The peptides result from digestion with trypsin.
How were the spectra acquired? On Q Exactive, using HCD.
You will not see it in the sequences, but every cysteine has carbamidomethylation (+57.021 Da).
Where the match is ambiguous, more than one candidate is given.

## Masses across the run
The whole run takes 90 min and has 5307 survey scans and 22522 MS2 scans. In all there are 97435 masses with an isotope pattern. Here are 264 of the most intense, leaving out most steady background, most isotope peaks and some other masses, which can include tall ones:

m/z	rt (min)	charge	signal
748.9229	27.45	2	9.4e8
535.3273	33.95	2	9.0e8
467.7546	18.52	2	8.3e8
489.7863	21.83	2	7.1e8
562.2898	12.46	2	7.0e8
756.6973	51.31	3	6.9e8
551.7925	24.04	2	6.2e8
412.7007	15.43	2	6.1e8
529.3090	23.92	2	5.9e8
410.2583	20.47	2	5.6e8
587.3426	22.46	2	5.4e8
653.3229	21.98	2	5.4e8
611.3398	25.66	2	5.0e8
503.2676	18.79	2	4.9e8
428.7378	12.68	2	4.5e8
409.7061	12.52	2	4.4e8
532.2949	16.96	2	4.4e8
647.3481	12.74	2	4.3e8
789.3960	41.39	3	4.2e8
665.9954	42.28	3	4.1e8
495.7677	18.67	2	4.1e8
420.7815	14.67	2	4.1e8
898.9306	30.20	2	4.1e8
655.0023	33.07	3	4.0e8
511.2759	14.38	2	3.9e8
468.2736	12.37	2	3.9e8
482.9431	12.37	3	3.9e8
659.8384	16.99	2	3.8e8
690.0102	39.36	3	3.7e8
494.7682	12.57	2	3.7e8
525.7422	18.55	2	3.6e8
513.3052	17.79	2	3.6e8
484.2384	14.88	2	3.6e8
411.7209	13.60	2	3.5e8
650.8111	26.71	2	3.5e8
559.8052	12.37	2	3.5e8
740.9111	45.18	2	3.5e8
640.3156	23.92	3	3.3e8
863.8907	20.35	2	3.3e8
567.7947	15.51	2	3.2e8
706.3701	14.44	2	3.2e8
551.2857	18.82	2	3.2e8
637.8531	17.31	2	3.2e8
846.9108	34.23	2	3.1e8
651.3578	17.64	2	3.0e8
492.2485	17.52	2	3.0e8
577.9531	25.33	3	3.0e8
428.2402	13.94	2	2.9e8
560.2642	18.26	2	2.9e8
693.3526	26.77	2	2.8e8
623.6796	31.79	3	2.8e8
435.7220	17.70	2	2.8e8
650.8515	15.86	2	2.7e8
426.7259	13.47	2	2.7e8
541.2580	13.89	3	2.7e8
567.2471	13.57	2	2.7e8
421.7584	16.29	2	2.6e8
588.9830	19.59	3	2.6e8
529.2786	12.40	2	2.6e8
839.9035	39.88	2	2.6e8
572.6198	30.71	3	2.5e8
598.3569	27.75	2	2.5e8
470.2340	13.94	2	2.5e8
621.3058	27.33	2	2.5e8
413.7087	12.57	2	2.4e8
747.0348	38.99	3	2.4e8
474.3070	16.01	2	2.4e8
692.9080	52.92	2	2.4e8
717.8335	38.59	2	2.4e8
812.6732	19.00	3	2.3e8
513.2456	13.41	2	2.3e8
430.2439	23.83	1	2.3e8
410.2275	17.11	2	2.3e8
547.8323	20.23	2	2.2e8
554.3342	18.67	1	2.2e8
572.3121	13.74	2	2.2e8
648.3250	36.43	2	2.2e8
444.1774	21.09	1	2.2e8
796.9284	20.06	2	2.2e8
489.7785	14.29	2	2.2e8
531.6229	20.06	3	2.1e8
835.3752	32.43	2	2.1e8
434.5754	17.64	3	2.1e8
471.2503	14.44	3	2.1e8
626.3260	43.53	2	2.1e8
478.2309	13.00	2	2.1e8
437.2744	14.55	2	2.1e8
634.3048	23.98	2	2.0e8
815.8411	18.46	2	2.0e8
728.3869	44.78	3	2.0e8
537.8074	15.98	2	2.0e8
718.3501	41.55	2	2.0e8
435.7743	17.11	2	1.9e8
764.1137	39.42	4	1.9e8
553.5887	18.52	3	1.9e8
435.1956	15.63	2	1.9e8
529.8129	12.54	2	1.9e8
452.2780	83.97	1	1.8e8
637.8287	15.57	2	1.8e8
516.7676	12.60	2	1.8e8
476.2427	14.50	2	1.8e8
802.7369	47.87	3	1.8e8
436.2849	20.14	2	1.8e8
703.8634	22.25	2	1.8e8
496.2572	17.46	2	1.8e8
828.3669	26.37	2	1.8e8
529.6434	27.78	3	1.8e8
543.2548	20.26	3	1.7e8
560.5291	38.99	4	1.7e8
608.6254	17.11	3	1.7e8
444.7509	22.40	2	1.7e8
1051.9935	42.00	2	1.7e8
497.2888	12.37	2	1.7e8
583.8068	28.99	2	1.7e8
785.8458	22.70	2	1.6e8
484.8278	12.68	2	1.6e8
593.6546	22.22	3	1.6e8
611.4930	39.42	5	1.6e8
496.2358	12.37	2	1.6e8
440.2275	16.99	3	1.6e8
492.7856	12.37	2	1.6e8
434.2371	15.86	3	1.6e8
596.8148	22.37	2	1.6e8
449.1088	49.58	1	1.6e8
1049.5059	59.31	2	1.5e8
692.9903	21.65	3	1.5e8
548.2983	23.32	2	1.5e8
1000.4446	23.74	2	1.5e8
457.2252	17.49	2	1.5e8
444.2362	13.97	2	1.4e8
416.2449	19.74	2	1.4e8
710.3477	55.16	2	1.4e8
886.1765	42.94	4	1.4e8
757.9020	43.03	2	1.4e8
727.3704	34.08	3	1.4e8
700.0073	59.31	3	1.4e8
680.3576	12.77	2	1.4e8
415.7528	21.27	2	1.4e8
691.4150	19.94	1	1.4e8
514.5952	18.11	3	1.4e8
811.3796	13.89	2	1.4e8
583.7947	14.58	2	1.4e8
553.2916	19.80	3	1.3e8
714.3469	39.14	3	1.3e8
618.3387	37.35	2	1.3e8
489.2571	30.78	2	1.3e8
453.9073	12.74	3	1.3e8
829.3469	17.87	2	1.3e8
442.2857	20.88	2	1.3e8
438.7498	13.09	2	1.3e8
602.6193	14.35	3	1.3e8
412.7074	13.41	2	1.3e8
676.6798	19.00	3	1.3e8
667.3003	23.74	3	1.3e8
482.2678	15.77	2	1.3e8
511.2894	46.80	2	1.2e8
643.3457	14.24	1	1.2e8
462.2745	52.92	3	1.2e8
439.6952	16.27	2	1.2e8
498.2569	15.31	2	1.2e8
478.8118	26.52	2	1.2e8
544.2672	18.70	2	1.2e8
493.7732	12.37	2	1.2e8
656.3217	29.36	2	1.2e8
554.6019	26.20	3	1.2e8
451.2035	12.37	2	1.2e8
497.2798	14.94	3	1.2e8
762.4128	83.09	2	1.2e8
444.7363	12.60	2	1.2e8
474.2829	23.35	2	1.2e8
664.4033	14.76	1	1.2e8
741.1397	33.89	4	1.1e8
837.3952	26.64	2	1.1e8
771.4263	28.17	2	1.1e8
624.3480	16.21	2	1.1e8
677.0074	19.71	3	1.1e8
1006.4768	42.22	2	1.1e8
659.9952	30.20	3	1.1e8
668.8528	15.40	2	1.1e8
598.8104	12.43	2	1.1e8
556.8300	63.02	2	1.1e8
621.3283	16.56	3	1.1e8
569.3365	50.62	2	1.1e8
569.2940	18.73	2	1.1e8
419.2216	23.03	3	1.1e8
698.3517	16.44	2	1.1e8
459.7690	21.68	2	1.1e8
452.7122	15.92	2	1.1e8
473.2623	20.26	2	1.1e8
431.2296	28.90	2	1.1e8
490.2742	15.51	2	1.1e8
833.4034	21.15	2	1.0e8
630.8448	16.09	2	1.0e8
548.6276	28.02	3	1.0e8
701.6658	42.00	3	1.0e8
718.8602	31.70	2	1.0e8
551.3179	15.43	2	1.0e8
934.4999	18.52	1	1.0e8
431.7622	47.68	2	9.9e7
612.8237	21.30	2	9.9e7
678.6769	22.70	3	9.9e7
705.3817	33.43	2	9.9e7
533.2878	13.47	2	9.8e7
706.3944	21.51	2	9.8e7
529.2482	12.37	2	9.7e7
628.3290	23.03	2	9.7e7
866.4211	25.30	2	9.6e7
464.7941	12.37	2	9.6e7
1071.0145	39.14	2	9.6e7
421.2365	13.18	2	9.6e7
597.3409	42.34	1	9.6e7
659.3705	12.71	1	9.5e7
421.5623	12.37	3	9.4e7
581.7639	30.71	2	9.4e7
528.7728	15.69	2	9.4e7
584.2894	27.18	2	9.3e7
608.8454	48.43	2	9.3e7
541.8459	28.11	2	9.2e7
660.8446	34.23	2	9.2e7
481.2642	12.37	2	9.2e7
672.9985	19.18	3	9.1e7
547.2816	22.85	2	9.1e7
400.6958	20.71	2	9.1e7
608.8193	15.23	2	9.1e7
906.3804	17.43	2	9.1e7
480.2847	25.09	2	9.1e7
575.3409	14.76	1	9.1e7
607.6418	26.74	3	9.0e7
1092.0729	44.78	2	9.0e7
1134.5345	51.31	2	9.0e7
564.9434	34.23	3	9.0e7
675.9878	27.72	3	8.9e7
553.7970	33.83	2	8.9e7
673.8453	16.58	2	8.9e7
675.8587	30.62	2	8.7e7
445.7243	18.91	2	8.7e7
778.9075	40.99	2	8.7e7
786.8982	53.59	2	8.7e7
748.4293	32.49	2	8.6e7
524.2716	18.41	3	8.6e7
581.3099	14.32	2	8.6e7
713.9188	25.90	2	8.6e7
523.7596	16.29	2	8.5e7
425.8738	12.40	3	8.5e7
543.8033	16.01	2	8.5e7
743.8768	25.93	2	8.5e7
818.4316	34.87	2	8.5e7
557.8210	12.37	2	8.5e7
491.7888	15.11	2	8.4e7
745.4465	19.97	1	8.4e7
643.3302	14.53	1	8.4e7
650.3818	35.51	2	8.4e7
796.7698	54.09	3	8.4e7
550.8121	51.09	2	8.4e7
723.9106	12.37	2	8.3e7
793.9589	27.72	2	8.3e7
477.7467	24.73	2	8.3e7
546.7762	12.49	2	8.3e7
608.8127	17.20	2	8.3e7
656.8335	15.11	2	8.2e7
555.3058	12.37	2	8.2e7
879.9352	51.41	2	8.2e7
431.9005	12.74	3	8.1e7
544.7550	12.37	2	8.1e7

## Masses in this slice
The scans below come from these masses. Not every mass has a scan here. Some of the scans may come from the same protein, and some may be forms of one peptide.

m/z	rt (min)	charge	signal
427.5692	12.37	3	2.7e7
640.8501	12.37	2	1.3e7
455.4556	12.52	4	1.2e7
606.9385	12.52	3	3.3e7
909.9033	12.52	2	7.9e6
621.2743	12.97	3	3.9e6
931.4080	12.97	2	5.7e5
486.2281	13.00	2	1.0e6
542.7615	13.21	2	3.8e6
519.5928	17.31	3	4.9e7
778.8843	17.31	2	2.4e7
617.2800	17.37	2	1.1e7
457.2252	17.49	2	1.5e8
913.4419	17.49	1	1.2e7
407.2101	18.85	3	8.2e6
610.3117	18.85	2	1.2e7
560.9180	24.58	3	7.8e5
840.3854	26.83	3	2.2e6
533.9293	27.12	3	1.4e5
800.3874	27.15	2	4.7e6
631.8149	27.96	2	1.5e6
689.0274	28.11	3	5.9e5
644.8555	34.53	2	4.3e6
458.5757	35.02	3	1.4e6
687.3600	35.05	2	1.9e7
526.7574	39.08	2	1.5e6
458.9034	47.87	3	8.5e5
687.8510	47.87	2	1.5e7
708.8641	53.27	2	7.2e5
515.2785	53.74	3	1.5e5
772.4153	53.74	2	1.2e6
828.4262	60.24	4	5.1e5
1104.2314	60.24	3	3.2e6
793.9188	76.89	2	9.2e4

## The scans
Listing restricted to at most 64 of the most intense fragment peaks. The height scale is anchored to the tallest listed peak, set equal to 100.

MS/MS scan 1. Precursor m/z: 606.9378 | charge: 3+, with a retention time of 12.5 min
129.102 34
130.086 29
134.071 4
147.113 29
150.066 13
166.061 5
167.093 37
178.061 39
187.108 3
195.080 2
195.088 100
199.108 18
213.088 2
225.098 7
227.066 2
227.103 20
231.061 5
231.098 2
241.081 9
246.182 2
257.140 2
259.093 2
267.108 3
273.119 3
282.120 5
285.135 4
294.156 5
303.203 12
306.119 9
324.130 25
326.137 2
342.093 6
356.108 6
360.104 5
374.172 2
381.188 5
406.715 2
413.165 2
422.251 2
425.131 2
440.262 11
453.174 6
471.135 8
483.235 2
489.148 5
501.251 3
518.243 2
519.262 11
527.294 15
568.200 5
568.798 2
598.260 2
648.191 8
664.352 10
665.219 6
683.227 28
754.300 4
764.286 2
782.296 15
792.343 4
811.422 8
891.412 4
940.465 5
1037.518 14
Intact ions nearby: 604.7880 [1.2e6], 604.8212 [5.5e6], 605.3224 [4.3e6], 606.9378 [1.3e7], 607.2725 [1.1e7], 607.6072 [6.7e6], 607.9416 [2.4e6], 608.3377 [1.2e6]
Sequence: GHEEDDVPEFHSHGVK (fairly high, 90%)
Peak assignments:
m/z 147.113: y1
m/z 246.182: y2
m/z 303.203: y3
m/z 440.262: y4
m/z 527.294: y5
m/z 664.352: y6
m/z 811.422: y7
m/z 940.465: y8
m/z 1037.518: y9
m/z 519.262: y9^2
m/z 568.798: y10^2
m/z 195.088: b2
m/z 324.130: b3
m/z 453.174: b4
m/z 568.200: b5
m/z 683.227: b6
m/z 782.296: b7
m/z 129.102: y1-18
m/z 130.086: y1-17
m/z 422.251: y4-18
m/z 306.119: b3-18
m/z 665.219: b6-18
m/z 764.286: b7-18
m/z 167.093: a2
m/z 754.300: a7
m/z 199.108: int. PE-28
m/z 225.098: int. HS
m/z 227.103: int. PE
m/z 231.061: int. DD
m/z 231.098: int. EE-28
m/z 241.081: int. EE-18
m/z 257.140: int. FH-28
m/z 259.093: int. EE
m/z 267.108: int. HE
m/z 282.120: int. SHG
m/z 285.135: int. FH
m/z 294.156: int. HGV
m/z 342.093: int. EDD-18
m/z 360.104: int. EDD
m/z 374.172: int. PEF
m/z 381.188: int. SHGV
m/z 489.148: int. EEDD
m/z 598.260: int. PEFHS

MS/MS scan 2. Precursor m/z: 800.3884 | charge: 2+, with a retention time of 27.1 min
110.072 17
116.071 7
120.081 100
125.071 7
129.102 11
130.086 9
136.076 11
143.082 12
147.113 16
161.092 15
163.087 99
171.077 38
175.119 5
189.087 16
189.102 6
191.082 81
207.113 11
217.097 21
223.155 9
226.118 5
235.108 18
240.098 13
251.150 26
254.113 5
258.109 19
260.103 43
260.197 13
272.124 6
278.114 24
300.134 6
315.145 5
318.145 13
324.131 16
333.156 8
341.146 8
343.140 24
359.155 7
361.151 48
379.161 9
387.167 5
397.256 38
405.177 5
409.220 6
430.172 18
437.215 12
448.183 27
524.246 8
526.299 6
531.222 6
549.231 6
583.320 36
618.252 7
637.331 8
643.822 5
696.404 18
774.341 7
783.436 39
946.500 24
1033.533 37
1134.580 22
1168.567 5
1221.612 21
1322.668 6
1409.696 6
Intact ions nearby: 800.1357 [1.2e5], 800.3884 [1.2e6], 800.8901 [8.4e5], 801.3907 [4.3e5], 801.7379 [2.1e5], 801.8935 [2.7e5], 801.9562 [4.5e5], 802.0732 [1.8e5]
Sequence: (+43.01)-FSTSTSYSLGEHLK (fairly high, 90%)
Peak assignments:
m/z 147.113: y1
m/z 260.197: y2
m/z 397.256: y3
m/z 526.299: y4
m/z 583.320: y5
m/z 696.404: y6
m/z 783.436: y7
m/z 946.500: y8
m/z 1033.533: y9
m/z 1134.580: y10
m/z 1221.612: y11
m/z 1322.668: y12
m/z 1409.696: y13
m/z 191.082: b1
m/z 278.114: b2
m/z 379.161: b3
m/z 129.102: y1-18
m/z 130.086: y1-17
m/z 260.103: b2-18
m/z 361.151: b3-18
m/z 448.183: b4-18
m/z 549.231: b5-18
m/z 163.087: a1
m/z 161.092: int. ST-28
m/z 171.077: int. ST-18
m/z 189.087: int. ST
m/z 223.155: int. HL-28
m/z 251.150: int. HL
m/z 324.131: int. GEH
m/z 437.215: int. LGEH
m/z 110.072: imm(H)
m/z 120.081: imm(F)
m/z 136.076: imm(Y)

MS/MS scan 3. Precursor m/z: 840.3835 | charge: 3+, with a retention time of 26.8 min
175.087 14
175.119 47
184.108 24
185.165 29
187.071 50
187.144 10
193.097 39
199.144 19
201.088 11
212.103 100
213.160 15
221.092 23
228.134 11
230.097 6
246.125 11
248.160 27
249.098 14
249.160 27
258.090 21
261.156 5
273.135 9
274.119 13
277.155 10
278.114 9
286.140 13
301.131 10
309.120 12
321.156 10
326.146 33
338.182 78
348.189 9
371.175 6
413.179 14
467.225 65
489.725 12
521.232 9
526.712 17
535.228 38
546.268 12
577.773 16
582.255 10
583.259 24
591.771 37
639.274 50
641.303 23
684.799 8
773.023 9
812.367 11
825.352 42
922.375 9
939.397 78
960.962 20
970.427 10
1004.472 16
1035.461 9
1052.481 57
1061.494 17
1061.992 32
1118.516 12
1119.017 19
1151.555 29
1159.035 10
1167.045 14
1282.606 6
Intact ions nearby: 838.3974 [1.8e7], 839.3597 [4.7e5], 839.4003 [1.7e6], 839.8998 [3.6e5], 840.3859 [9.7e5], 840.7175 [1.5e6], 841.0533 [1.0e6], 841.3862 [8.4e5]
Sequence: GEPNNSGGREPCIVINWGDEYR (high, 99%)
Peak assignments:
m/z 175.119: y1
m/z 338.182: y2
m/z 467.225: y3
m/z 582.255: y4
m/z 639.274: y5
m/z 825.352: y6
m/z 413.179: y6^2
m/z 939.397: y7
m/z 1052.481: y8
m/z 1151.555: y9
m/z 960.962: y16^2
m/z 1004.472: y17^2
m/z 1061.494: y18^2
m/z 1118.516: y19^2
m/z 1167.045: y20^2
m/z 187.071: b2
m/z 684.799: b13^2
m/z 321.156: y2-17
m/z 922.375: y7-17
m/z 1035.461: y8-17
m/z 184.108: int. PN-28
m/z 185.165: int. IV-28
m/z 212.103: int. PN
m/z 213.160: int. IV
m/z 228.134: int. IN
m/z 230.097: int. PC-28
m/z 258.090: int. PC
m/z 273.135: int. NW-28
m/z 301.131: int. NW
m/z 326.146: int. PNN
m/z 371.175: int. PCI
m/z 1061.992: y18^2 isotope
m/z 1119.017: y19^2 isotope

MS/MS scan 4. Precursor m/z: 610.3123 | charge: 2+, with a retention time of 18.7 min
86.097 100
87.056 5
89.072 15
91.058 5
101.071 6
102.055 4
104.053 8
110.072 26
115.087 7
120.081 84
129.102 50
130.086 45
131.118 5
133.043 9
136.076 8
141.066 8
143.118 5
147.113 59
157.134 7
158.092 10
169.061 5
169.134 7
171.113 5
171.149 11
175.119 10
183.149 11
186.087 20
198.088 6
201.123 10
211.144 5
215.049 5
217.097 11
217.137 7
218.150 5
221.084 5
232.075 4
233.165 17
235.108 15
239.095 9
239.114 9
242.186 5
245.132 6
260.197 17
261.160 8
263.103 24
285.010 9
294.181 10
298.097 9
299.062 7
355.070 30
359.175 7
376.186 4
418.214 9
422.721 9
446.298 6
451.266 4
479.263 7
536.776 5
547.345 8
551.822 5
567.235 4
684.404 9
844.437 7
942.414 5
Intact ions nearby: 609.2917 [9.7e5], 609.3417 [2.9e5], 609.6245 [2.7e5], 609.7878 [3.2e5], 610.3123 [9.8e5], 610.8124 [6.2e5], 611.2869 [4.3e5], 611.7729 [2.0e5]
Sequence: FDICHTSVLK (high, 99%)
Peak assignments:
m/z 147.113: y1
m/z 260.197: y2
m/z 446.298: y4
m/z 547.345: y5
m/z 684.404: y6
m/z 844.437: y7
m/z 422.721: y7^2
m/z 479.263: y8^2
m/z 536.776: y9^2
m/z 263.103: b2
m/z 376.186: b3
m/z 129.102: y1-18
m/z 130.086: y1-17
m/z 242.186: y2-18
m/z 942.414: b8-18
m/z 235.108: a2
m/z 239.114: int. HT
m/z 298.097: int. CH
m/z 86.097: imm(L/I)
m/z 110.072: imm(H)
m/z 120.081: imm(F)
m/z 133.043: imm(C(cam))

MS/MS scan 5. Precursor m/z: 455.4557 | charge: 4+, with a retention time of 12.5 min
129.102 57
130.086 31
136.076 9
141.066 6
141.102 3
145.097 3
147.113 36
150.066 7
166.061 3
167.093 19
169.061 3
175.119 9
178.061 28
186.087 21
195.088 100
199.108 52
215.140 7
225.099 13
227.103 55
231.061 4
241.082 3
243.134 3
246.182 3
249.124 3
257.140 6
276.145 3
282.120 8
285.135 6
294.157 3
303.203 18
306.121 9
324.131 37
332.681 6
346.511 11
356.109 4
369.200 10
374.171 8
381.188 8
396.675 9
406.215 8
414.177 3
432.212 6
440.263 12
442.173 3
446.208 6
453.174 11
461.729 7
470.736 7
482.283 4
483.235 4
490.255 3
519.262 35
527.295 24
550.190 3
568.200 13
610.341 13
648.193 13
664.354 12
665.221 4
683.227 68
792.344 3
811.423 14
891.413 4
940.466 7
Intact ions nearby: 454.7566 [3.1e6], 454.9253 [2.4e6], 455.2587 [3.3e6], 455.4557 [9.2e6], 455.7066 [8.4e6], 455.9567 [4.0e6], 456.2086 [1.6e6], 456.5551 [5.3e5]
Same neutral mass as scan 1, in a different charge state and at about the same time. Shared peaks include scan 1's y2, y3, y4, y5, y6, y7, y8 and y9^2.
Sequence: GHEEDDVPEFHSHGVK (high, 99%)
Peak assignments:
m/z 147.113: y1
m/z 246.182: y2
m/z 303.203: y3
m/z 440.263: y4
m/z 527.295: y5
m/z 664.354: y6
m/z 332.681: y6^2
m/z 811.423: y7
m/z 406.215: y7^2
m/z 940.466: y8
m/z 470.736: y8^2
m/z 519.262: y9^2
m/z 346.511: y9^3
m/z 195.088: b2
m/z 324.131: b3
m/z 453.174: b4
m/z 568.200: b5
m/z 683.227: b6
m/z 129.102: y1-18
m/z 130.086: y1-17
m/z 461.729: y8-18^2
m/z 306.121: b3-18
m/z 550.190: b5-18
m/z 665.221: b6-18
m/z 167.093: a2
m/z 199.108: int. PE-28
m/z 225.099: int. HS
m/z 227.103: int. PE
m/z 231.061: int. DD
m/z 257.140: int. FH-28
m/z 282.120: int. SHG
m/z 285.135: int. FH
m/z 294.157: int. HGV
m/z 374.171: int. PEF
m/z 381.188: int. SHGV
m/z 414.177: int. EFH

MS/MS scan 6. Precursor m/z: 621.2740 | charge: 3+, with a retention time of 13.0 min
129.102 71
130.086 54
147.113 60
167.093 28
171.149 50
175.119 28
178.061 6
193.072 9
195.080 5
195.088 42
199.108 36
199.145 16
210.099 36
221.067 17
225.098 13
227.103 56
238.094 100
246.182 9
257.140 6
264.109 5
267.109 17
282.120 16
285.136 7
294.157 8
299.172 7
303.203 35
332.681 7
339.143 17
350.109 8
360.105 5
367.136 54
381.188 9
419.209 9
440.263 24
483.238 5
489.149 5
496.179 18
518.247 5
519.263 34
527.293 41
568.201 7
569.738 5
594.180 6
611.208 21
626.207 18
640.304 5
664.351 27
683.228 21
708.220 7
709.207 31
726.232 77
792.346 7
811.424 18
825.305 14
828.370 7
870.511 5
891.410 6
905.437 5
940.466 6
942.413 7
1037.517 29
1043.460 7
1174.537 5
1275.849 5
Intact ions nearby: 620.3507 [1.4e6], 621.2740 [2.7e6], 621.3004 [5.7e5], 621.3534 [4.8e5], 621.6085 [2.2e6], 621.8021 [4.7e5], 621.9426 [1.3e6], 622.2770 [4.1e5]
Compared with scan 5, the neutral mass is about 43.01 Da heavier. Recurring here: that scan's y3, y4, y5, y6, y6^2, y7, y8 and y9^2. Shifted by that mass: that scan's b2 to 238.094, b3 to 367.136, b4 to 496.179, b5 to 611.208, b6 to 726.232.
Sequence: (+43.01)-GHEEDDVPEFHSHGVK (fairly high, 90%)
Peak assignments:
m/z 147.113: y1
m/z 246.182: y2
m/z 303.203: y3
m/z 440.263: y4
m/z 527.293: y5
m/z 664.351: y6
m/z 332.681: y6^2
m/z 811.424: y7
m/z 940.466: y8
m/z 1037.517: y9
m/z 519.263: y9^2
m/z 238.094: b2
m/z 367.136: b3
m/z 496.179: b4
m/z 611.208: b5
m/z 726.232: b6
m/z 825.305: b7
m/z 129.102: y1-18
m/z 130.086: y1-17
m/z 708.220: b6-18
m/z 210.099: a2
m/z 339.143: a3
m/z 167.093: int. HG-28
m/z 195.088: int. HG
m/z 199.108: int. PE-28
m/z 225.098: int. HS
m/z 227.103: int. PE
m/z 257.140: int. FH-28
m/z 264.109: int. SHG-18
m/z 267.109: int. HE
m/z 282.120: int. SHG
m/z 285.136: int. FH
m/z 294.157: int. HGV
m/z 360.105: int. EDD
m/z 381.188: int. SHGV
m/z 489.149: int. EEDD

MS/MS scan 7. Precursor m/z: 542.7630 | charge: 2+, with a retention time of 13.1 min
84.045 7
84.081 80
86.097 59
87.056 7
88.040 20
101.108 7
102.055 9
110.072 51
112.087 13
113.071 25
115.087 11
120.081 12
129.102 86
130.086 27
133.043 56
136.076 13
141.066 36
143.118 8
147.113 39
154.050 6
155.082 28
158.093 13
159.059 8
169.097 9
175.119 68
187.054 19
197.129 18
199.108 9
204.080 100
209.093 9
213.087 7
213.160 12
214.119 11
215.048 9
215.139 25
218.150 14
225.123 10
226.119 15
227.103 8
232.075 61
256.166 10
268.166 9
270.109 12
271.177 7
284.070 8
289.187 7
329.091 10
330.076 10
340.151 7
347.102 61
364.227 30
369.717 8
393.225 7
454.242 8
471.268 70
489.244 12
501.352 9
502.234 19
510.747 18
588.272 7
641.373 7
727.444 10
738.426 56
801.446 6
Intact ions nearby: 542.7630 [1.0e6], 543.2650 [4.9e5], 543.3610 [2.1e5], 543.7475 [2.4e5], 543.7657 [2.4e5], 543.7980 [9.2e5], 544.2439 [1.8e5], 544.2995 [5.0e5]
Sequence: CADPGIPAGAR (high, 99%)
Peak assignments:
m/z 175.119: y1
m/z 471.268: y5
m/z 641.373: y7
m/z 738.426: y8
m/z 369.717: y8^2
m/z 232.075: b2
m/z 347.102: b3
m/z 158.093: y1-17
m/z 454.242: y5-17
m/z 329.091: b3-18
m/z 133.043: a1
m/z 204.080: a2
m/z 155.082: int. PG
m/z 169.097: int. PA
m/z 213.087: int. DP
m/z 226.119: int. PAG
m/z 268.166: int. PGI
m/z 270.109: int. DPG
m/z 86.097: imm(L/I)
m/z 88.040: imm(D)
m/z 112.087: imm(R-17)

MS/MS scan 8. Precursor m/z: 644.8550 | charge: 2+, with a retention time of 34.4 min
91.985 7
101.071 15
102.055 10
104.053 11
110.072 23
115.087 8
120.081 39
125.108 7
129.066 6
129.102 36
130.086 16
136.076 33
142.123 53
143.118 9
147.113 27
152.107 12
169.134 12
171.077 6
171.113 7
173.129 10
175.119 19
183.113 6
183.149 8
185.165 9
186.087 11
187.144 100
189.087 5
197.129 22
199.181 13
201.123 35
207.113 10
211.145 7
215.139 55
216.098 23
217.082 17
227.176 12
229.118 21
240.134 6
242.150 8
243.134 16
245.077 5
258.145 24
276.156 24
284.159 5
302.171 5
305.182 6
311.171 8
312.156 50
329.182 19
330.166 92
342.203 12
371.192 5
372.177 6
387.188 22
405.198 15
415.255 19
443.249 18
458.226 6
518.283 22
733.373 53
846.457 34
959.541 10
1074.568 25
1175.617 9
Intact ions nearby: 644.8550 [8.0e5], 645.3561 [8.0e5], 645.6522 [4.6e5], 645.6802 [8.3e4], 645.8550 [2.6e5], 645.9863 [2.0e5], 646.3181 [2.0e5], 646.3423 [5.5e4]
Sequence: ITDLLSQLEEK (high, 99%)
Peak assignments:
m/z 147.113: y1
m/z 276.156: y2
m/z 405.198: y3
m/z 518.283: y4
m/z 733.373: y6
m/z 846.457: y7
m/z 959.541: y8
m/z 1074.568: y9
m/z 1175.617: y10
m/z 215.139: b2
m/z 330.166: b3
m/z 443.249: b4
m/z 129.102: y1-18
m/z 130.086: y1-17
m/z 258.145: y2-18
m/z 387.188: y3-18
m/z 197.129: b2-18
m/z 312.156: b3-18
m/z 187.144: a2
m/z 302.171: a3
m/z 415.255: a4
m/z 173.129: int. LS-28
m/z 183.113: int. LS-18
m/z 189.087: int. TD-28
m/z 199.181: int. LL-28
m/z 201.123: int. LS
m/z 216.098: int. SQ
m/z 217.082: int. TD
m/z 227.176: int. LL
m/z 229.118: int. DL
m/z 242.150: int. QL
m/z 243.134: int. LE
m/z 311.171: int. LSQ-18
m/z 329.182: int. LSQ
m/z 342.203: int. DLL
m/z 371.192: int. QLE
m/z 372.177: int. LEE
m/z 458.226: int. SQLE
m/z 101.071: imm(Q)
m/z 102.055: imm(E)

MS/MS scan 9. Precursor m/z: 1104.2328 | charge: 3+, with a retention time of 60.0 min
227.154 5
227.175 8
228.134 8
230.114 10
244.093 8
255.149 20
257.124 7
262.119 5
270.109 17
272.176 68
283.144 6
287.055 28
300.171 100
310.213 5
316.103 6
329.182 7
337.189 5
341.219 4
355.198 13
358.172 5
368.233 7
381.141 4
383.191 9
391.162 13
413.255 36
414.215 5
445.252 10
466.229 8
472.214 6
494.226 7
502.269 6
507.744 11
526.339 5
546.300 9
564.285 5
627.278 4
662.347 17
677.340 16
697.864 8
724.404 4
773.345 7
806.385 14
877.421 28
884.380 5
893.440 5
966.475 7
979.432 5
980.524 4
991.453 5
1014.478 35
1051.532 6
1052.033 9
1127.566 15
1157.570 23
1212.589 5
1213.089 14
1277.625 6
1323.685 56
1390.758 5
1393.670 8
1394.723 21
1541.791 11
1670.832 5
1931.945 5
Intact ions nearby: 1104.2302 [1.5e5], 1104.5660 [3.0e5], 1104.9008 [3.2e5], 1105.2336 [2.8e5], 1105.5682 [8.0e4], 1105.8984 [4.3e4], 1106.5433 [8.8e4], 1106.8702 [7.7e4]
Sequence: WLILNTQQPDGIFNEFAPVIHAEMTGNVR (high, 99%)
Peak assignments:
m/z 445.252: y4
m/z 546.300: y5
m/z 677.340: y6
m/z 806.385: y7
m/z 877.421: y8
m/z 1014.478: y9
m/z 507.744: y9^2
m/z 1127.566: y10
m/z 564.285: y10^2
m/z 1323.685: y12
m/z 662.347: y12^2
m/z 1394.723: y13
m/z 697.864: y13^2
m/z 1541.791: y14
m/z 1670.832: y15
m/z 1931.945: y17
m/z 966.475: y17^2
m/z 1051.532: y19^2
m/z 1157.570: y21^2
m/z 300.171: b2
m/z 413.255: b3
m/z 526.339: b4
m/z 1212.589: y22-18^2
m/z 1213.089: y22-17^2
m/z 724.404: b6-17
m/z 980.524: b8-17
m/z 272.176: a2
m/z 227.175: int. LI
m/z 228.134: int. LN
m/z 230.114: int. TQ
m/z 244.093: int. NE
m/z 257.124: int. QQ
m/z 262.119: int. FN
m/z 270.109: int. PDG
m/z 310.213: int. PVI
m/z 329.182: int. LNT
m/z 341.219: int. ILN
m/z 358.172: int. TQQ
m/z 383.191: int. PDGI
m/z 391.162: int. FNE
m/z 472.214: int. NTQQ
m/z 1052.033: y19^2 isotope

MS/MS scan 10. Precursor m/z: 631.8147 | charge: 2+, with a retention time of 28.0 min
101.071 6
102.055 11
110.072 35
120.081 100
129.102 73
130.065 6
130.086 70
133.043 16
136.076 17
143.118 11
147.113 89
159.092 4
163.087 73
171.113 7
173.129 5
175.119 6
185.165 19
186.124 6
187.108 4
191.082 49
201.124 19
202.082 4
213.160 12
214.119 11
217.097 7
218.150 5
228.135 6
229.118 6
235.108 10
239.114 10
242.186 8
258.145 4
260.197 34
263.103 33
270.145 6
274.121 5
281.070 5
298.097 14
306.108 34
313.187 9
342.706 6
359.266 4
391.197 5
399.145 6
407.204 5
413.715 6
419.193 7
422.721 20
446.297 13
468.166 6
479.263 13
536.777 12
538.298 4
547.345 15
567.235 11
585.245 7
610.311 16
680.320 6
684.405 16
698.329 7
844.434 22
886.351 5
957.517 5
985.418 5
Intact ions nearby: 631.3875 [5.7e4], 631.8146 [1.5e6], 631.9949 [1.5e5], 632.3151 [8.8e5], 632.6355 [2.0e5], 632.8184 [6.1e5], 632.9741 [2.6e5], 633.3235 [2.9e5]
Against scan 4, the neutral mass is about 43.00 Da heavier. The peaks in common include scan 4's y2, y4, y5, y6, y7, y7^2, y8^2 and y9^2. Moved by the same mass: that scan's b2 to 306.108, b3 to 419.193.
Sequence: (+43.01)-FDICHTSVLK (fairly high, 90%)
Peak assignments:
m/z 147.113: y1
m/z 260.197: y2
m/z 359.266: y3
m/z 446.297: y4
m/z 547.345: y5
m/z 684.405: y6
m/z 342.706: y6^2
m/z 844.434: y7
m/z 422.721: y7^2
m/z 957.517: y8
m/z 479.263: y8^2
m/z 536.777: y9^2
m/z 191.082: b1
m/z 306.108: b2
m/z 419.193: b3
m/z 129.102: y1-18
m/z 130.086: y1-17
m/z 242.186: y2-18
m/z 413.715: y7-18^2
m/z 886.351: b7-18
m/z 985.418: b8-18
m/z 163.087: a1
m/z 391.197: a3
m/z 185.165: int. VL-28
m/z 187.108: int. SV
m/z 201.124: int. DI-28
m/z 213.160: int. VL
m/z 229.118: int. DI
m/z 239.114: int. HT
m/z 274.121: int. IC
m/z 298.097: int. CH
m/z 399.145: int. CHT
m/z 110.072: imm(H)
m/z 120.081: imm(F)
m/z 133.043: imm(C(cam))

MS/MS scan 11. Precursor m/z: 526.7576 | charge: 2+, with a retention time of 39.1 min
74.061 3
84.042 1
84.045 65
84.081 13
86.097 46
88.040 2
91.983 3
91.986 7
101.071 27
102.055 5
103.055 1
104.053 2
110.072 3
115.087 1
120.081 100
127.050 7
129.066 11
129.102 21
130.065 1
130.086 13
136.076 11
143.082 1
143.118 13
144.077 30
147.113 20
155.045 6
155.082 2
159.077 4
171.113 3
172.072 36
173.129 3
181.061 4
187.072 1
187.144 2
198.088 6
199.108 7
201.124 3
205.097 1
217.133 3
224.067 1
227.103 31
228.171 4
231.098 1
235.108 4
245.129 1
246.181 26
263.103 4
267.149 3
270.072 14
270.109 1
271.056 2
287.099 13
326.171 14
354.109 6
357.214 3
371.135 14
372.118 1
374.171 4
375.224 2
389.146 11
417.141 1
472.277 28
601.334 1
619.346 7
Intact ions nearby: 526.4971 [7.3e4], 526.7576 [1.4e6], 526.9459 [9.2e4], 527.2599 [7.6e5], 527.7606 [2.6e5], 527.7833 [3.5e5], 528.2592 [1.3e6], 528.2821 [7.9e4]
Sequence: (+43.01)-QDFFPEVK (fairly high, 85%) or another sequence or form (very low, 15%)
Peak assignments:
m/z 147.113: y1
m/z 246.181: y2
m/z 375.224: y3
m/z 472.277: y4
m/z 619.346: y5
m/z 172.072: b1
m/z 287.099: b2
m/z 129.102: y1-18
m/z 130.086: y1-17
m/z 228.171: y2-18
m/z 357.214: y3-18
m/z 601.334: y5-18
m/z 270.072: b2-17
m/z 417.141: b3-17
m/z 144.077: a1
m/z 199.108: int. PE-28
m/z 217.133: int. FP-28
m/z 227.103: int. PE
m/z 235.108: int. DF-28
m/z 245.129: int. FP
m/z 263.103: int. DF
m/z 326.171: int. PEV
m/z 374.171: int. FPE
m/z 84.045: imm(E-18)
m/z 84.081: imm(K-17)
m/z 88.040: imm(D)
m/z 101.071: imm(Q)
m/z 102.055: imm(E)
m/z 120.081: imm(F)

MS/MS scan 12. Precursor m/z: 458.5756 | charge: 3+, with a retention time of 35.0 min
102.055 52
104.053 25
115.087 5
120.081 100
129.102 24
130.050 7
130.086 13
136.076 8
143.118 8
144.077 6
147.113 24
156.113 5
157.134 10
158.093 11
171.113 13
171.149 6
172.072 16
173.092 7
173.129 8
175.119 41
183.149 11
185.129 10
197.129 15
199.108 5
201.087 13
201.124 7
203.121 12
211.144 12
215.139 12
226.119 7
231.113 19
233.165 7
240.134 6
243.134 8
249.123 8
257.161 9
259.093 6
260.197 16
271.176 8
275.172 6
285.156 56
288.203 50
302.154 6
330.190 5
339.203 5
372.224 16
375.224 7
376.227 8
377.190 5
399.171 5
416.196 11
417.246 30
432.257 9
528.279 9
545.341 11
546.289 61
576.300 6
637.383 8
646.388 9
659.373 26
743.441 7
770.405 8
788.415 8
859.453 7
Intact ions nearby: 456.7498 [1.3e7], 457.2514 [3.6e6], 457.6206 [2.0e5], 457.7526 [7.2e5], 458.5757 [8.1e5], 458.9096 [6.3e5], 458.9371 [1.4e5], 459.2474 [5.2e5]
Sequence: NGLMVAEIEELR (high, 99%)
Peak assignments:
m/z 175.119: y1
m/z 288.203: y2
m/z 417.246: y3
m/z 546.289: y4
m/z 659.373: y5
m/z 330.190: y5^2
m/z 788.415: y6
m/z 859.453: y7
m/z 172.072: b2
m/z 285.156: b3
m/z 416.196: b4
m/z 158.093: y1-17
m/z 271.176: y2-17
m/z 528.279: y4-18
m/z 770.405: y6-18
m/z 399.171: b4-17
m/z 144.077: a2
m/z 257.161: a3
m/z 143.118: int. GL-28
m/z 171.113: int. GL
m/z 173.092: int. AE-28
m/z 201.087: int. AE
m/z 215.139: int. EI-28
m/z 243.134: int. EI
m/z 259.093: int. EE
m/z 302.154: int. GLM
m/z 102.055: imm(E)
m/z 104.053: imm(M)

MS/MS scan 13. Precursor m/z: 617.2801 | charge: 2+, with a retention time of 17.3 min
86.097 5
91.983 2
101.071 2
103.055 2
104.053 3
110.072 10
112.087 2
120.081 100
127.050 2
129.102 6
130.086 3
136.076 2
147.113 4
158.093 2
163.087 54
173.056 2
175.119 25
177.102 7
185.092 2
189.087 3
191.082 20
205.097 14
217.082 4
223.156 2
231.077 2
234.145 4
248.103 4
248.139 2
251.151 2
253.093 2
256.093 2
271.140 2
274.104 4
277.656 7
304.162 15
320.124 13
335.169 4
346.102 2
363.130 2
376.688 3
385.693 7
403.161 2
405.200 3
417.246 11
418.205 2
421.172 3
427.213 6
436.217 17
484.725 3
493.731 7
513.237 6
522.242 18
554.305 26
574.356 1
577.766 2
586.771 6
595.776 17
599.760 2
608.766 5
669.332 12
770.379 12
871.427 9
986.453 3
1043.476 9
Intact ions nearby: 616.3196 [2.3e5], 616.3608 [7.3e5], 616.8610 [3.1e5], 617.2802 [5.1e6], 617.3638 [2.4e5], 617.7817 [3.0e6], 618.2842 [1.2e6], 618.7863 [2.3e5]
Sequence: (+43.01)-FGDTTDHIER (fairly high, 85%) or another sequence or form (very low, 15%)
Peak assignments:
m/z 175.119: y1
m/z 304.162: y2
m/z 417.246: y3
m/z 554.305: y4
m/z 669.332: y5
m/z 335.169: y5^2
m/z 770.379: y6
m/z 385.693: y6^2
m/z 871.427: y7
m/z 436.217: y7^2
m/z 986.453: y8
m/z 493.731: y8^2
m/z 1043.476: y9
m/z 522.242: y9^2
m/z 191.082: b1
m/z 248.103: b2
m/z 363.130: b3
m/z 158.093: y1-17
m/z 376.688: y6-18^2
m/z 427.213: y7-18^2
m/z 484.725: y8-18^2
m/z 513.237: y9-18^2
m/z 163.087: a1
m/z 608.766: prec-17^2
m/z 173.056: int. GD
m/z 189.087: int. DT-28
m/z 217.082: int. DT
m/z 223.156: int. HI-28
m/z 251.151: int. HI
m/z 253.093: int. DH
m/z 256.093: int. GDT-18
m/z 274.104: int. GDT
m/z 86.097: imm(L/I)
m/z 110.072: imm(H)
m/z 112.087: imm(R-17)
m/z 120.081: imm(F)

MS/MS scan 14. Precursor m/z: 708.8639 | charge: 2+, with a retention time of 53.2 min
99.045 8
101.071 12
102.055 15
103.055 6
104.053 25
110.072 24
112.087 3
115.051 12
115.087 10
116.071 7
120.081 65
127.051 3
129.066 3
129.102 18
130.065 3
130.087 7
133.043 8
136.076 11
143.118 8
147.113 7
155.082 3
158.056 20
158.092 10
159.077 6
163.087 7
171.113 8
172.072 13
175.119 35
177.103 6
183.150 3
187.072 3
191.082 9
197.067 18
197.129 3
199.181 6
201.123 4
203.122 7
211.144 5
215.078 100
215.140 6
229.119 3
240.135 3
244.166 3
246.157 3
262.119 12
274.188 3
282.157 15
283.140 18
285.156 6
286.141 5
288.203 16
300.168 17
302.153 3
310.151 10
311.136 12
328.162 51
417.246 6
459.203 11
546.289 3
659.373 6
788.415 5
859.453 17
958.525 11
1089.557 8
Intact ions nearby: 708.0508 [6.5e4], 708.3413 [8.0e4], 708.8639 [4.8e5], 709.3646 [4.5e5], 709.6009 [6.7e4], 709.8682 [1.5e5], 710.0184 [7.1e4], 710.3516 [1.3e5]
Relative to scan 12, the neutral mass is about 43.01 Da heavier. Recurring here: scan 12's y1, y2, y3, y4, y5, y6 and y7. Moved by the same mass: that scan's b2 to 215.078, b3 to 328.162, b4 to 459.203.
Sequence: (+43.01)-NGLMVAEIEELR (fairly high, 85%) or another sequence or form (very low, 15%)
Peak assignments:
m/z 175.119: y1
m/z 288.203: y2
m/z 417.246: y3
m/z 546.289: y4
m/z 659.373: y5
m/z 788.415: y6
m/z 859.453: y7
m/z 958.525: y8
m/z 1089.557: y9
m/z 158.056: b1
m/z 215.078: b2
m/z 328.162: b3
m/z 459.203: b4
m/z 158.092: y1-17
m/z 197.067: b2-18
m/z 310.151: b3-18
m/z 311.136: b3-17
m/z 300.168: a3
m/z 143.118: int. GL-28
m/z 171.113: int. GL
m/z 302.153: int. GLM
m/z 102.055: imm(E)
m/z 104.053: imm(M)
m/z 112.087: imm(R-17)

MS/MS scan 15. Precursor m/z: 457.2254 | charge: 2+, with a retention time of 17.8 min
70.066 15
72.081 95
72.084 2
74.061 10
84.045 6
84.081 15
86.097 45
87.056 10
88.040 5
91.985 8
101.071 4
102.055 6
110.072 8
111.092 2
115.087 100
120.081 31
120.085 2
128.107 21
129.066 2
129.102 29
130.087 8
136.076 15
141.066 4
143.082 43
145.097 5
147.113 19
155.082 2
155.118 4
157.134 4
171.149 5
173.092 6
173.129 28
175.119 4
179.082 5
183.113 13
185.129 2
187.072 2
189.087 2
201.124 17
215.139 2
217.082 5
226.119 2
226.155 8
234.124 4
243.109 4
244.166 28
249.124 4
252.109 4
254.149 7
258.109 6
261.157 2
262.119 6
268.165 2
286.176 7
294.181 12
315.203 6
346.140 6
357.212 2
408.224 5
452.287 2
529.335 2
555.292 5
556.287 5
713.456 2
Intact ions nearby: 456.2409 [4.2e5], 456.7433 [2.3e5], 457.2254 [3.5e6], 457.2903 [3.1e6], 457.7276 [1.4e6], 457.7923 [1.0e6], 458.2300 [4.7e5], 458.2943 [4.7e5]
Sequence: AADTFNFK (high, 99%)
Peak assignments:
m/z 147.113: y1
m/z 294.181: y2
m/z 408.224: y3
m/z 555.292: y4
m/z 143.082: b2
m/z 258.109: b3
m/z 129.102: y1-18
m/z 130.087: y1-17
m/z 115.087: a2
m/z 74.061: imm(T)
m/z 84.081: imm(K-17)
m/z 87.056: imm(N)
m/z 88.040: imm(D)
m/z 120.081: imm(F)

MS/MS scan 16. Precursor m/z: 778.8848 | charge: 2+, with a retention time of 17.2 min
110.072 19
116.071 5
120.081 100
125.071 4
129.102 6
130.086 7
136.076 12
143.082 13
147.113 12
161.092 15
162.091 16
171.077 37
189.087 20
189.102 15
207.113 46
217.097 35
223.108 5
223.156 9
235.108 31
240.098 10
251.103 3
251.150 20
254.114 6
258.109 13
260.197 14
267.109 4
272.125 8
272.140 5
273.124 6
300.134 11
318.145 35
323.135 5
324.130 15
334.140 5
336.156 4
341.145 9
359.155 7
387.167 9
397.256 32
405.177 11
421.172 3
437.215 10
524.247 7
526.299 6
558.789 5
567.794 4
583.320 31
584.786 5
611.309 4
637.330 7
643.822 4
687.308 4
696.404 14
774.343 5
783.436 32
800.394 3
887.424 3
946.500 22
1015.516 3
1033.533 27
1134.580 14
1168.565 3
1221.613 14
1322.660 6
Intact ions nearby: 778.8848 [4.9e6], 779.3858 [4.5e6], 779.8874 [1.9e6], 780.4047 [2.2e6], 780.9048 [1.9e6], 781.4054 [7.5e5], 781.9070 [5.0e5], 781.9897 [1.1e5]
Compared with scan 2, the neutral mass is about 43.01 Da lighter. The peaks in common include scan 2's y5, y6, y7, y8, y9, y10, y11 and y12. Moved by the same mass: that scan's b2 to 235.108, b3 to 336.156.
Sequence: FSTSTSYSLGEHLK (high, 99%)
Peak assignments:
m/z 147.113: y1
m/z 260.197: y2
m/z 397.256: y3
m/z 526.299: y4
m/z 583.320: y5
m/z 696.404: y6
m/z 783.436: y7
m/z 946.500: y8
m/z 1033.533: y9
m/z 1134.580: y10
m/z 567.794: y10^2
m/z 1221.613: y11
m/z 611.309: y11^2
m/z 1322.660: y12
m/z 235.108: b2
m/z 336.156: b3
m/z 129.102: y1-18
m/z 130.086: y1-17
m/z 1015.516: y9-18
m/z 558.789: y10-18^2
m/z 217.097: b2-18
m/z 318.145: b3-18
m/z 405.177: b4-18
m/z 207.113: a2
m/z 161.092: int. ST-28
m/z 171.077: int. ST-18
m/z 189.087: int. ST
m/z 223.108: int. SY-28
m/z 223.156: int. HL-28
m/z 251.103: int. SY
m/z 251.150: int. HL
m/z 267.109: int. EH
m/z 324.130: int. GEH
m/z 437.215: int. LGEH
m/z 110.072: imm(H)
m/z 120.081: imm(F)
m/z 136.076: imm(Y)

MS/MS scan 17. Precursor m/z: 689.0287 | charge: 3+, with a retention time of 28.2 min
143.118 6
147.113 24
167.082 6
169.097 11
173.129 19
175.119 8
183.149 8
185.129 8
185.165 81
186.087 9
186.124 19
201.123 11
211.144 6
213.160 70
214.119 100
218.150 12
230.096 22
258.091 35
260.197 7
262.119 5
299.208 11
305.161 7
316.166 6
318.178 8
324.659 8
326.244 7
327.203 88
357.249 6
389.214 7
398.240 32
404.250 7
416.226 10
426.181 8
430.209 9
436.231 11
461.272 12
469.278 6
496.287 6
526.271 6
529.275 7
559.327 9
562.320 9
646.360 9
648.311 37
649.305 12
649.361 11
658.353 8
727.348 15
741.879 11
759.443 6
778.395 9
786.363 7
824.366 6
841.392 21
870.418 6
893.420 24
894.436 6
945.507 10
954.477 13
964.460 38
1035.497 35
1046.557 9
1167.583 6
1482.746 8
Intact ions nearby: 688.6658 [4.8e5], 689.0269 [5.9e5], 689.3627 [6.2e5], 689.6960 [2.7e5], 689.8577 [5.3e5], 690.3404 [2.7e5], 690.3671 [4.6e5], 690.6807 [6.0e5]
Sequence: VILPCPAFNVINGGSHAGNK (high, 99%)
Peak assignments:
m/z 147.113: y1
m/z 318.178: y3
m/z 389.214: y4
m/z 526.271: y5
m/z 727.348: y8
m/z 841.392: y9
m/z 954.477: y10
m/z 1167.583: y12
m/z 1482.746: y15
m/z 741.879: y15^2
m/z 870.418: y17^2
m/z 213.160: b2
m/z 326.244: b3
m/z 824.366: y9-17
m/z 185.165: a2
m/z 316.166: int. PAF
m/z 327.203: int. NVI
m/z 426.181: int. PCPA
m/z 430.209: int. PAFN
m/z 529.275: int. PAFNV

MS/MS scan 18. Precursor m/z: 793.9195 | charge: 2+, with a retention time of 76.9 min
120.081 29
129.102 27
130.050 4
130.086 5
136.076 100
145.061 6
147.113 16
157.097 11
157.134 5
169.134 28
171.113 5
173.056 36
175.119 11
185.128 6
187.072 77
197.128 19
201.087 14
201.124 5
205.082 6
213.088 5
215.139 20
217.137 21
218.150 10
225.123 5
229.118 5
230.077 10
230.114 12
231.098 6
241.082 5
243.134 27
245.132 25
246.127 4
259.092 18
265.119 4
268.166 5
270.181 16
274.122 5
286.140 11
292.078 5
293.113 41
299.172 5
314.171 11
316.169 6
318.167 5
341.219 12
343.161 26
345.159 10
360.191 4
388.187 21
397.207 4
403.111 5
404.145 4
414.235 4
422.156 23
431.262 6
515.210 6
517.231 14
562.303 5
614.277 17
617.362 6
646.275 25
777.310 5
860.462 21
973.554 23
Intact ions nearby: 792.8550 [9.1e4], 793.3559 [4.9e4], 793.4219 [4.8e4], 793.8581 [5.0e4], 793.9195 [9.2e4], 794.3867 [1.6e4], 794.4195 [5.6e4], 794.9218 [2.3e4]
Sequence: (+43.01)-EIDNVIGQLMNGLK (fairly high, 90%)
Peak assignments:
m/z 147.113: y1
m/z 431.262: y4
m/z 562.303: y5
m/z 860.462: y8
m/z 973.554: y9
m/z 173.056: b1
m/z 286.140: b2
m/z 515.210: b4
m/z 614.277: b5
m/z 129.102: y1-18
m/z 130.086: y1-17
m/z 414.235: y4-17
m/z 145.061: a1

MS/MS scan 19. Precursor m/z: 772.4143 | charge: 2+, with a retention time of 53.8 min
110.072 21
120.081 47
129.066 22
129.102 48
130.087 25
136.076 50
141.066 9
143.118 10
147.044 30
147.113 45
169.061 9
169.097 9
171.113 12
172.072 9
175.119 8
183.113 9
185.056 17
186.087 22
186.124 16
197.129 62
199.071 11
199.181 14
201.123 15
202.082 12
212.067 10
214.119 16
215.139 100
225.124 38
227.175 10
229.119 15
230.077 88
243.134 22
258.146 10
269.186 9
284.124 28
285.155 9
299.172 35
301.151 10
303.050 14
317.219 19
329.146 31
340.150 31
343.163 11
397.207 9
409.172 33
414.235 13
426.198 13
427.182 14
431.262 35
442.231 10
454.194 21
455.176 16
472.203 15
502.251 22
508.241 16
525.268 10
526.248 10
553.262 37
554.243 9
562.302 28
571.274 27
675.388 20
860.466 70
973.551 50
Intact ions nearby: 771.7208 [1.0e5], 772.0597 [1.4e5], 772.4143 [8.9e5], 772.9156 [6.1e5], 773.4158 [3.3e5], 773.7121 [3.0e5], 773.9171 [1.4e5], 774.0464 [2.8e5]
Against scan 18, the neutral mass is about 43.01 Da lighter. Shared peaks include scan 18's y1, y4, y5, y8 and y9. Shifted by that mass: that scan's b2 to 243.134, b4 to 472.203, b5 to 571.274.
Sequence: EIDNVIGQLMNGLK (high, 99%)
Peak assignments:
m/z 147.113: y1
m/z 317.219: y3
m/z 431.262: y4
m/z 562.302: y5
m/z 675.388: y6
m/z 860.466: y8
m/z 973.551: y9
m/z 243.134: b2
m/z 472.203: b4
m/z 571.274: b5
m/z 129.102: y1-18
m/z 130.087: y1-17
m/z 414.235: y4-17
m/z 225.124: b2-18
m/z 340.150: b3-18
m/z 454.194: b4-18
m/z 455.176: b4-17
m/z 553.262: b5-18
m/z 554.243: b5-17
m/z 215.139: a2
m/z 143.118: int. IG-28
m/z 171.113: int. IG
m/z 172.072: int. NG
m/z 186.087: int. GQ
m/z 186.124: int. NV-28
m/z 201.123: int. ID-28
m/z 202.082: int. DN-28
m/z 214.119: int. NV
m/z 229.119: int. ID
m/z 230.077: int. DN
m/z 285.155: int. NGL
m/z 299.172: int. IGQ
m/z 329.146: int. DNV
m/z 343.163: int. IDN
m/z 442.231: int. IDNV

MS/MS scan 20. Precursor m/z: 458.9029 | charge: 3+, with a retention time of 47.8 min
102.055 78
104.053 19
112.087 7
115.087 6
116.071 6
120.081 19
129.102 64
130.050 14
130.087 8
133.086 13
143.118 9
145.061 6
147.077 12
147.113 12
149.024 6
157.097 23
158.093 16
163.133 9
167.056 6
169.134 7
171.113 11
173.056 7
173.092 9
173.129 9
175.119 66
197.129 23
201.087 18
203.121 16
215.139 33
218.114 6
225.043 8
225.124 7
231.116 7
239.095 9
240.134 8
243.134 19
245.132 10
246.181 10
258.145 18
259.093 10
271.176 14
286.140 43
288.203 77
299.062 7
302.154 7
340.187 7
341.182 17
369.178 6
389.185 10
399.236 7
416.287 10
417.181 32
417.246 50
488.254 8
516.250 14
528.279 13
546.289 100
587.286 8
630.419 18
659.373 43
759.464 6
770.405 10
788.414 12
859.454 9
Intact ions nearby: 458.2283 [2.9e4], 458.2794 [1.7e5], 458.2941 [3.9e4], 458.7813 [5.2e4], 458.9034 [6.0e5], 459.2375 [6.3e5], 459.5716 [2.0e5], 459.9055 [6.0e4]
Against scan 12, this peptide measures about 0.98 Da heavier. Recurring here: that scan's y1, y2, y3, y4, y5, y6 and y7. Moved by the same mass: that scan's b2 to 173.056, b3 to 286.140, b4 to 417.181.
Sequence: N(+0.98)GLMVAEIEELR (high, 98%)
Peak assignments:
m/z 175.119: y1
m/z 288.203: y2
m/z 417.246: y3
m/z 546.289: y4
m/z 659.373: y5
m/z 788.414: y6
m/z 859.454: y7
m/z 173.056: b2
m/z 286.140: b3
m/z 417.181: b4
m/z 516.250: b5
m/z 587.286: b6
m/z 158.093: y1-17
m/z 271.176: y2-17
m/z 399.236: y3-18
m/z 528.279: y4-18
m/z 770.405: y6-18
m/z 145.061: a2
m/z 258.145: a3
m/z 389.185: a4
m/z 488.254: a5
m/z 143.118: int. GL-28
m/z 171.113: int. GL
m/z 173.092: int. AE-28
m/z 201.087: int. AE
m/z 203.121: int. MV-28
m/z 215.139: int. EI-28
m/z 225.124: int. EI-18
m/z 231.116: int. MV
m/z 243.134: int. EI
m/z 245.132: int. LM
m/z 259.093: int. EE
m/z 302.154: int. GLM
m/z 102.055: imm(E)
m/z 104.053: imm(M)
m/z 112.087: imm(R-17)

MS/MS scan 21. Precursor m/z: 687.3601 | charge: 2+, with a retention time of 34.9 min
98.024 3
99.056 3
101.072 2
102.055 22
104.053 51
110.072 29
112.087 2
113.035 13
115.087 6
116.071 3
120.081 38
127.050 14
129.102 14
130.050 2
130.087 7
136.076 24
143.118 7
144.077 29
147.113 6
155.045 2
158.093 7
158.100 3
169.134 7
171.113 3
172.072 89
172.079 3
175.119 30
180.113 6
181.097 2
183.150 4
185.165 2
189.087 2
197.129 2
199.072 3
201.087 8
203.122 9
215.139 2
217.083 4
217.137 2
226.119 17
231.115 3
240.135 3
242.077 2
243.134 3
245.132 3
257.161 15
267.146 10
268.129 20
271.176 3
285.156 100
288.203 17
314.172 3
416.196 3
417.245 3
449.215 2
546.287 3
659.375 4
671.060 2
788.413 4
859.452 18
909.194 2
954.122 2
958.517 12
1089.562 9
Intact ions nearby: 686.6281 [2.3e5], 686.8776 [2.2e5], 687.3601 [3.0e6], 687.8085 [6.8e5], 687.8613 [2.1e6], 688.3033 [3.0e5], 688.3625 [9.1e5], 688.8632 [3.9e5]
Same neutral mass as scan 12, at another charge and at about the same time. Shared peaks include that scan's b4, y1, y2, y3, y4, y5, y6 and y7.
Sequence: NGLMVAEIEELR (high, 99%)
Peak assignments:
m/z 175.119: y1
m/z 288.203: y2
m/z 417.245: y3
m/z 546.287: y4
m/z 659.375: y5
m/z 788.413: y6
m/z 859.452: y7
m/z 958.517: y8
m/z 1089.562: y9
m/z 172.072: b2
m/z 285.156: b3
m/z 416.196: b4
m/z 158.093: y1-17
m/z 271.176: y2-17
m/z 155.045: b2-17
m/z 267.146: b3-18
m/z 268.129: b3-17
m/z 144.077: a2
m/z 257.161: a3
m/z 143.118: int. GL-28
m/z 171.113: int. GL
m/z 201.087: int. AE
m/z 203.122: int. MV-28
m/z 215.139: int. EI-28
m/z 217.137: int. LM-28
m/z 231.115: int. MV
m/z 243.134: int. EI
m/z 245.132: int. LM
m/z 314.172: int. AEI
m/z 102.055: imm(E)
m/z 104.053: imm(M)
m/z 112.087: imm(R-17)

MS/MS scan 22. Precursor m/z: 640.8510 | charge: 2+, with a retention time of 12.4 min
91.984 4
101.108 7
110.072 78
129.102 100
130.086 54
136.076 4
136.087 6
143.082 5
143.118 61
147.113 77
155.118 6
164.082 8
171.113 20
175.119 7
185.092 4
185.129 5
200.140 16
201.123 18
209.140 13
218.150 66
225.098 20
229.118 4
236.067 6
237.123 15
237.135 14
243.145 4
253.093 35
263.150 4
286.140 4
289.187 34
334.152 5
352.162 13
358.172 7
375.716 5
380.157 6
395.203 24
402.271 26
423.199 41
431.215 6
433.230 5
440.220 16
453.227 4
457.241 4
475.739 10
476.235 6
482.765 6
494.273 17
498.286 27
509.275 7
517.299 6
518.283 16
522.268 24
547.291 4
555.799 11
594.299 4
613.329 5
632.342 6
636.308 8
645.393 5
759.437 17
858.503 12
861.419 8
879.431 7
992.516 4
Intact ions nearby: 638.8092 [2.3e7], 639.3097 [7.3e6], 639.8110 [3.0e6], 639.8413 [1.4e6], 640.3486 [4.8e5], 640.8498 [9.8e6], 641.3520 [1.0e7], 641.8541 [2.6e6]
Sequence: AVDHVNKDIAAK (high, 99%)
Peak assignments:
m/z 147.113: y1
m/z 218.150: y2
m/z 289.187: y3
m/z 402.271: y4
m/z 517.299: y5
m/z 645.393: y6
m/z 759.437: y7
m/z 858.503: y8
m/z 498.286: y9^2
m/z 555.799: y10^2
m/z 171.113: b2
m/z 286.140: b3
m/z 423.199: b4
m/z 522.268: b5
m/z 636.308: b6
m/z 879.431: b8
m/z 440.220: b8^2
m/z 992.516: b9
m/z 129.102: y1-18
m/z 130.086: y1-17
m/z 200.140: y2-18
m/z 201.123: y2-17
m/z 547.291: y10-17^2
m/z 861.419: b8-18
m/z 431.215: b8-18^2
m/z 143.118: a2
m/z 395.203: a4
m/z 494.273: a5
m/z 632.342: prec-17^2
m/z 143.082: int. AA
m/z 185.129: int. IA
m/z 209.140: int. HV-28
m/z 225.098: int. DH-28
m/z 229.118: int. DI
m/z 237.135: int. HV
m/z 243.145: int. NK
m/z 253.093: int. DH
m/z 352.162: int. VDH
m/z 358.172: int. NKD
m/z 457.241: int. VNKD
m/z 101.108: imm(K)
m/z 110.072: imm(H)

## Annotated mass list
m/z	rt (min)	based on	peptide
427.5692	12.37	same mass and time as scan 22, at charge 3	AVDHVNKDIAAK
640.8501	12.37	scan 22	AVDHVNKDIAAK
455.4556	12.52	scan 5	GHEEDDVPEFHSHGVK
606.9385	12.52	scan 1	GHEEDDVPEFHSHGVK
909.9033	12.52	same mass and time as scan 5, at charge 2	GHEEDDVPEFHSHGVK
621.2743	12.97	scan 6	(+43.01)-GHEEDDVPEFHSHGVK
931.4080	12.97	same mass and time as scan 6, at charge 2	(+43.01)-GHEEDDVPEFHSHGVK
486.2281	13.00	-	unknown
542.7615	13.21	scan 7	CADPGIPAGAR
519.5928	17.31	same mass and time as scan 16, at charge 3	FSTSTSYSLGEHLK
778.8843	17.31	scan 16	FSTSTSYSLGEHLK
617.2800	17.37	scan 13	(+43.01)-FGDTTDHIER
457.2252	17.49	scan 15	AADTFNFK
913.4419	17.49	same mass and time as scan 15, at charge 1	AADTFNFK
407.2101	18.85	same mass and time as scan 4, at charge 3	FDICHTSVLK
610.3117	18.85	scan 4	FDICHTSVLK
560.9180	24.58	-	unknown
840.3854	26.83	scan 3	GEPNNSGGREPCIVINWGDEYR
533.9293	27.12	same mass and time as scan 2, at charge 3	(+43.01)-FSTSTSYSLGEHLK
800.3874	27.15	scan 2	(+43.01)-FSTSTSYSLGEHLK
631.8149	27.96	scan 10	(+43.01)-FDICHTSVLK
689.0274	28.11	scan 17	VILPCPAFNVINGGSHAGNK
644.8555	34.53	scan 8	ITDLLSQLEEK
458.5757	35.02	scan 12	NGLMVAEIEELR
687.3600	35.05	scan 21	NGLMVAEIEELR
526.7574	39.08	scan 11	(+43.01)-QDFFPEVK
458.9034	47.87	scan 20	N(+0.98)GLMVAEIEELR
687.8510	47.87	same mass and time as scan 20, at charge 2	N(+0.98)GLMVAEIEELR
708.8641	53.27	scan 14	(+43.01)-NGLMVAEIEELR
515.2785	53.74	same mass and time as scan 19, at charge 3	EIDNVIGQLMNGLK
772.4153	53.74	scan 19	EIDNVIGQLMNGLK
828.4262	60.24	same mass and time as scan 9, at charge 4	WLILNTQQPDGIFNEFAPVIHAEMTGNVR
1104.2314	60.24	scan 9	WLILNTQQPDGIFNEFAPVIHAEMTGNVR
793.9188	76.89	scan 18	(+43.01)-EIDNVIGQLMNGLK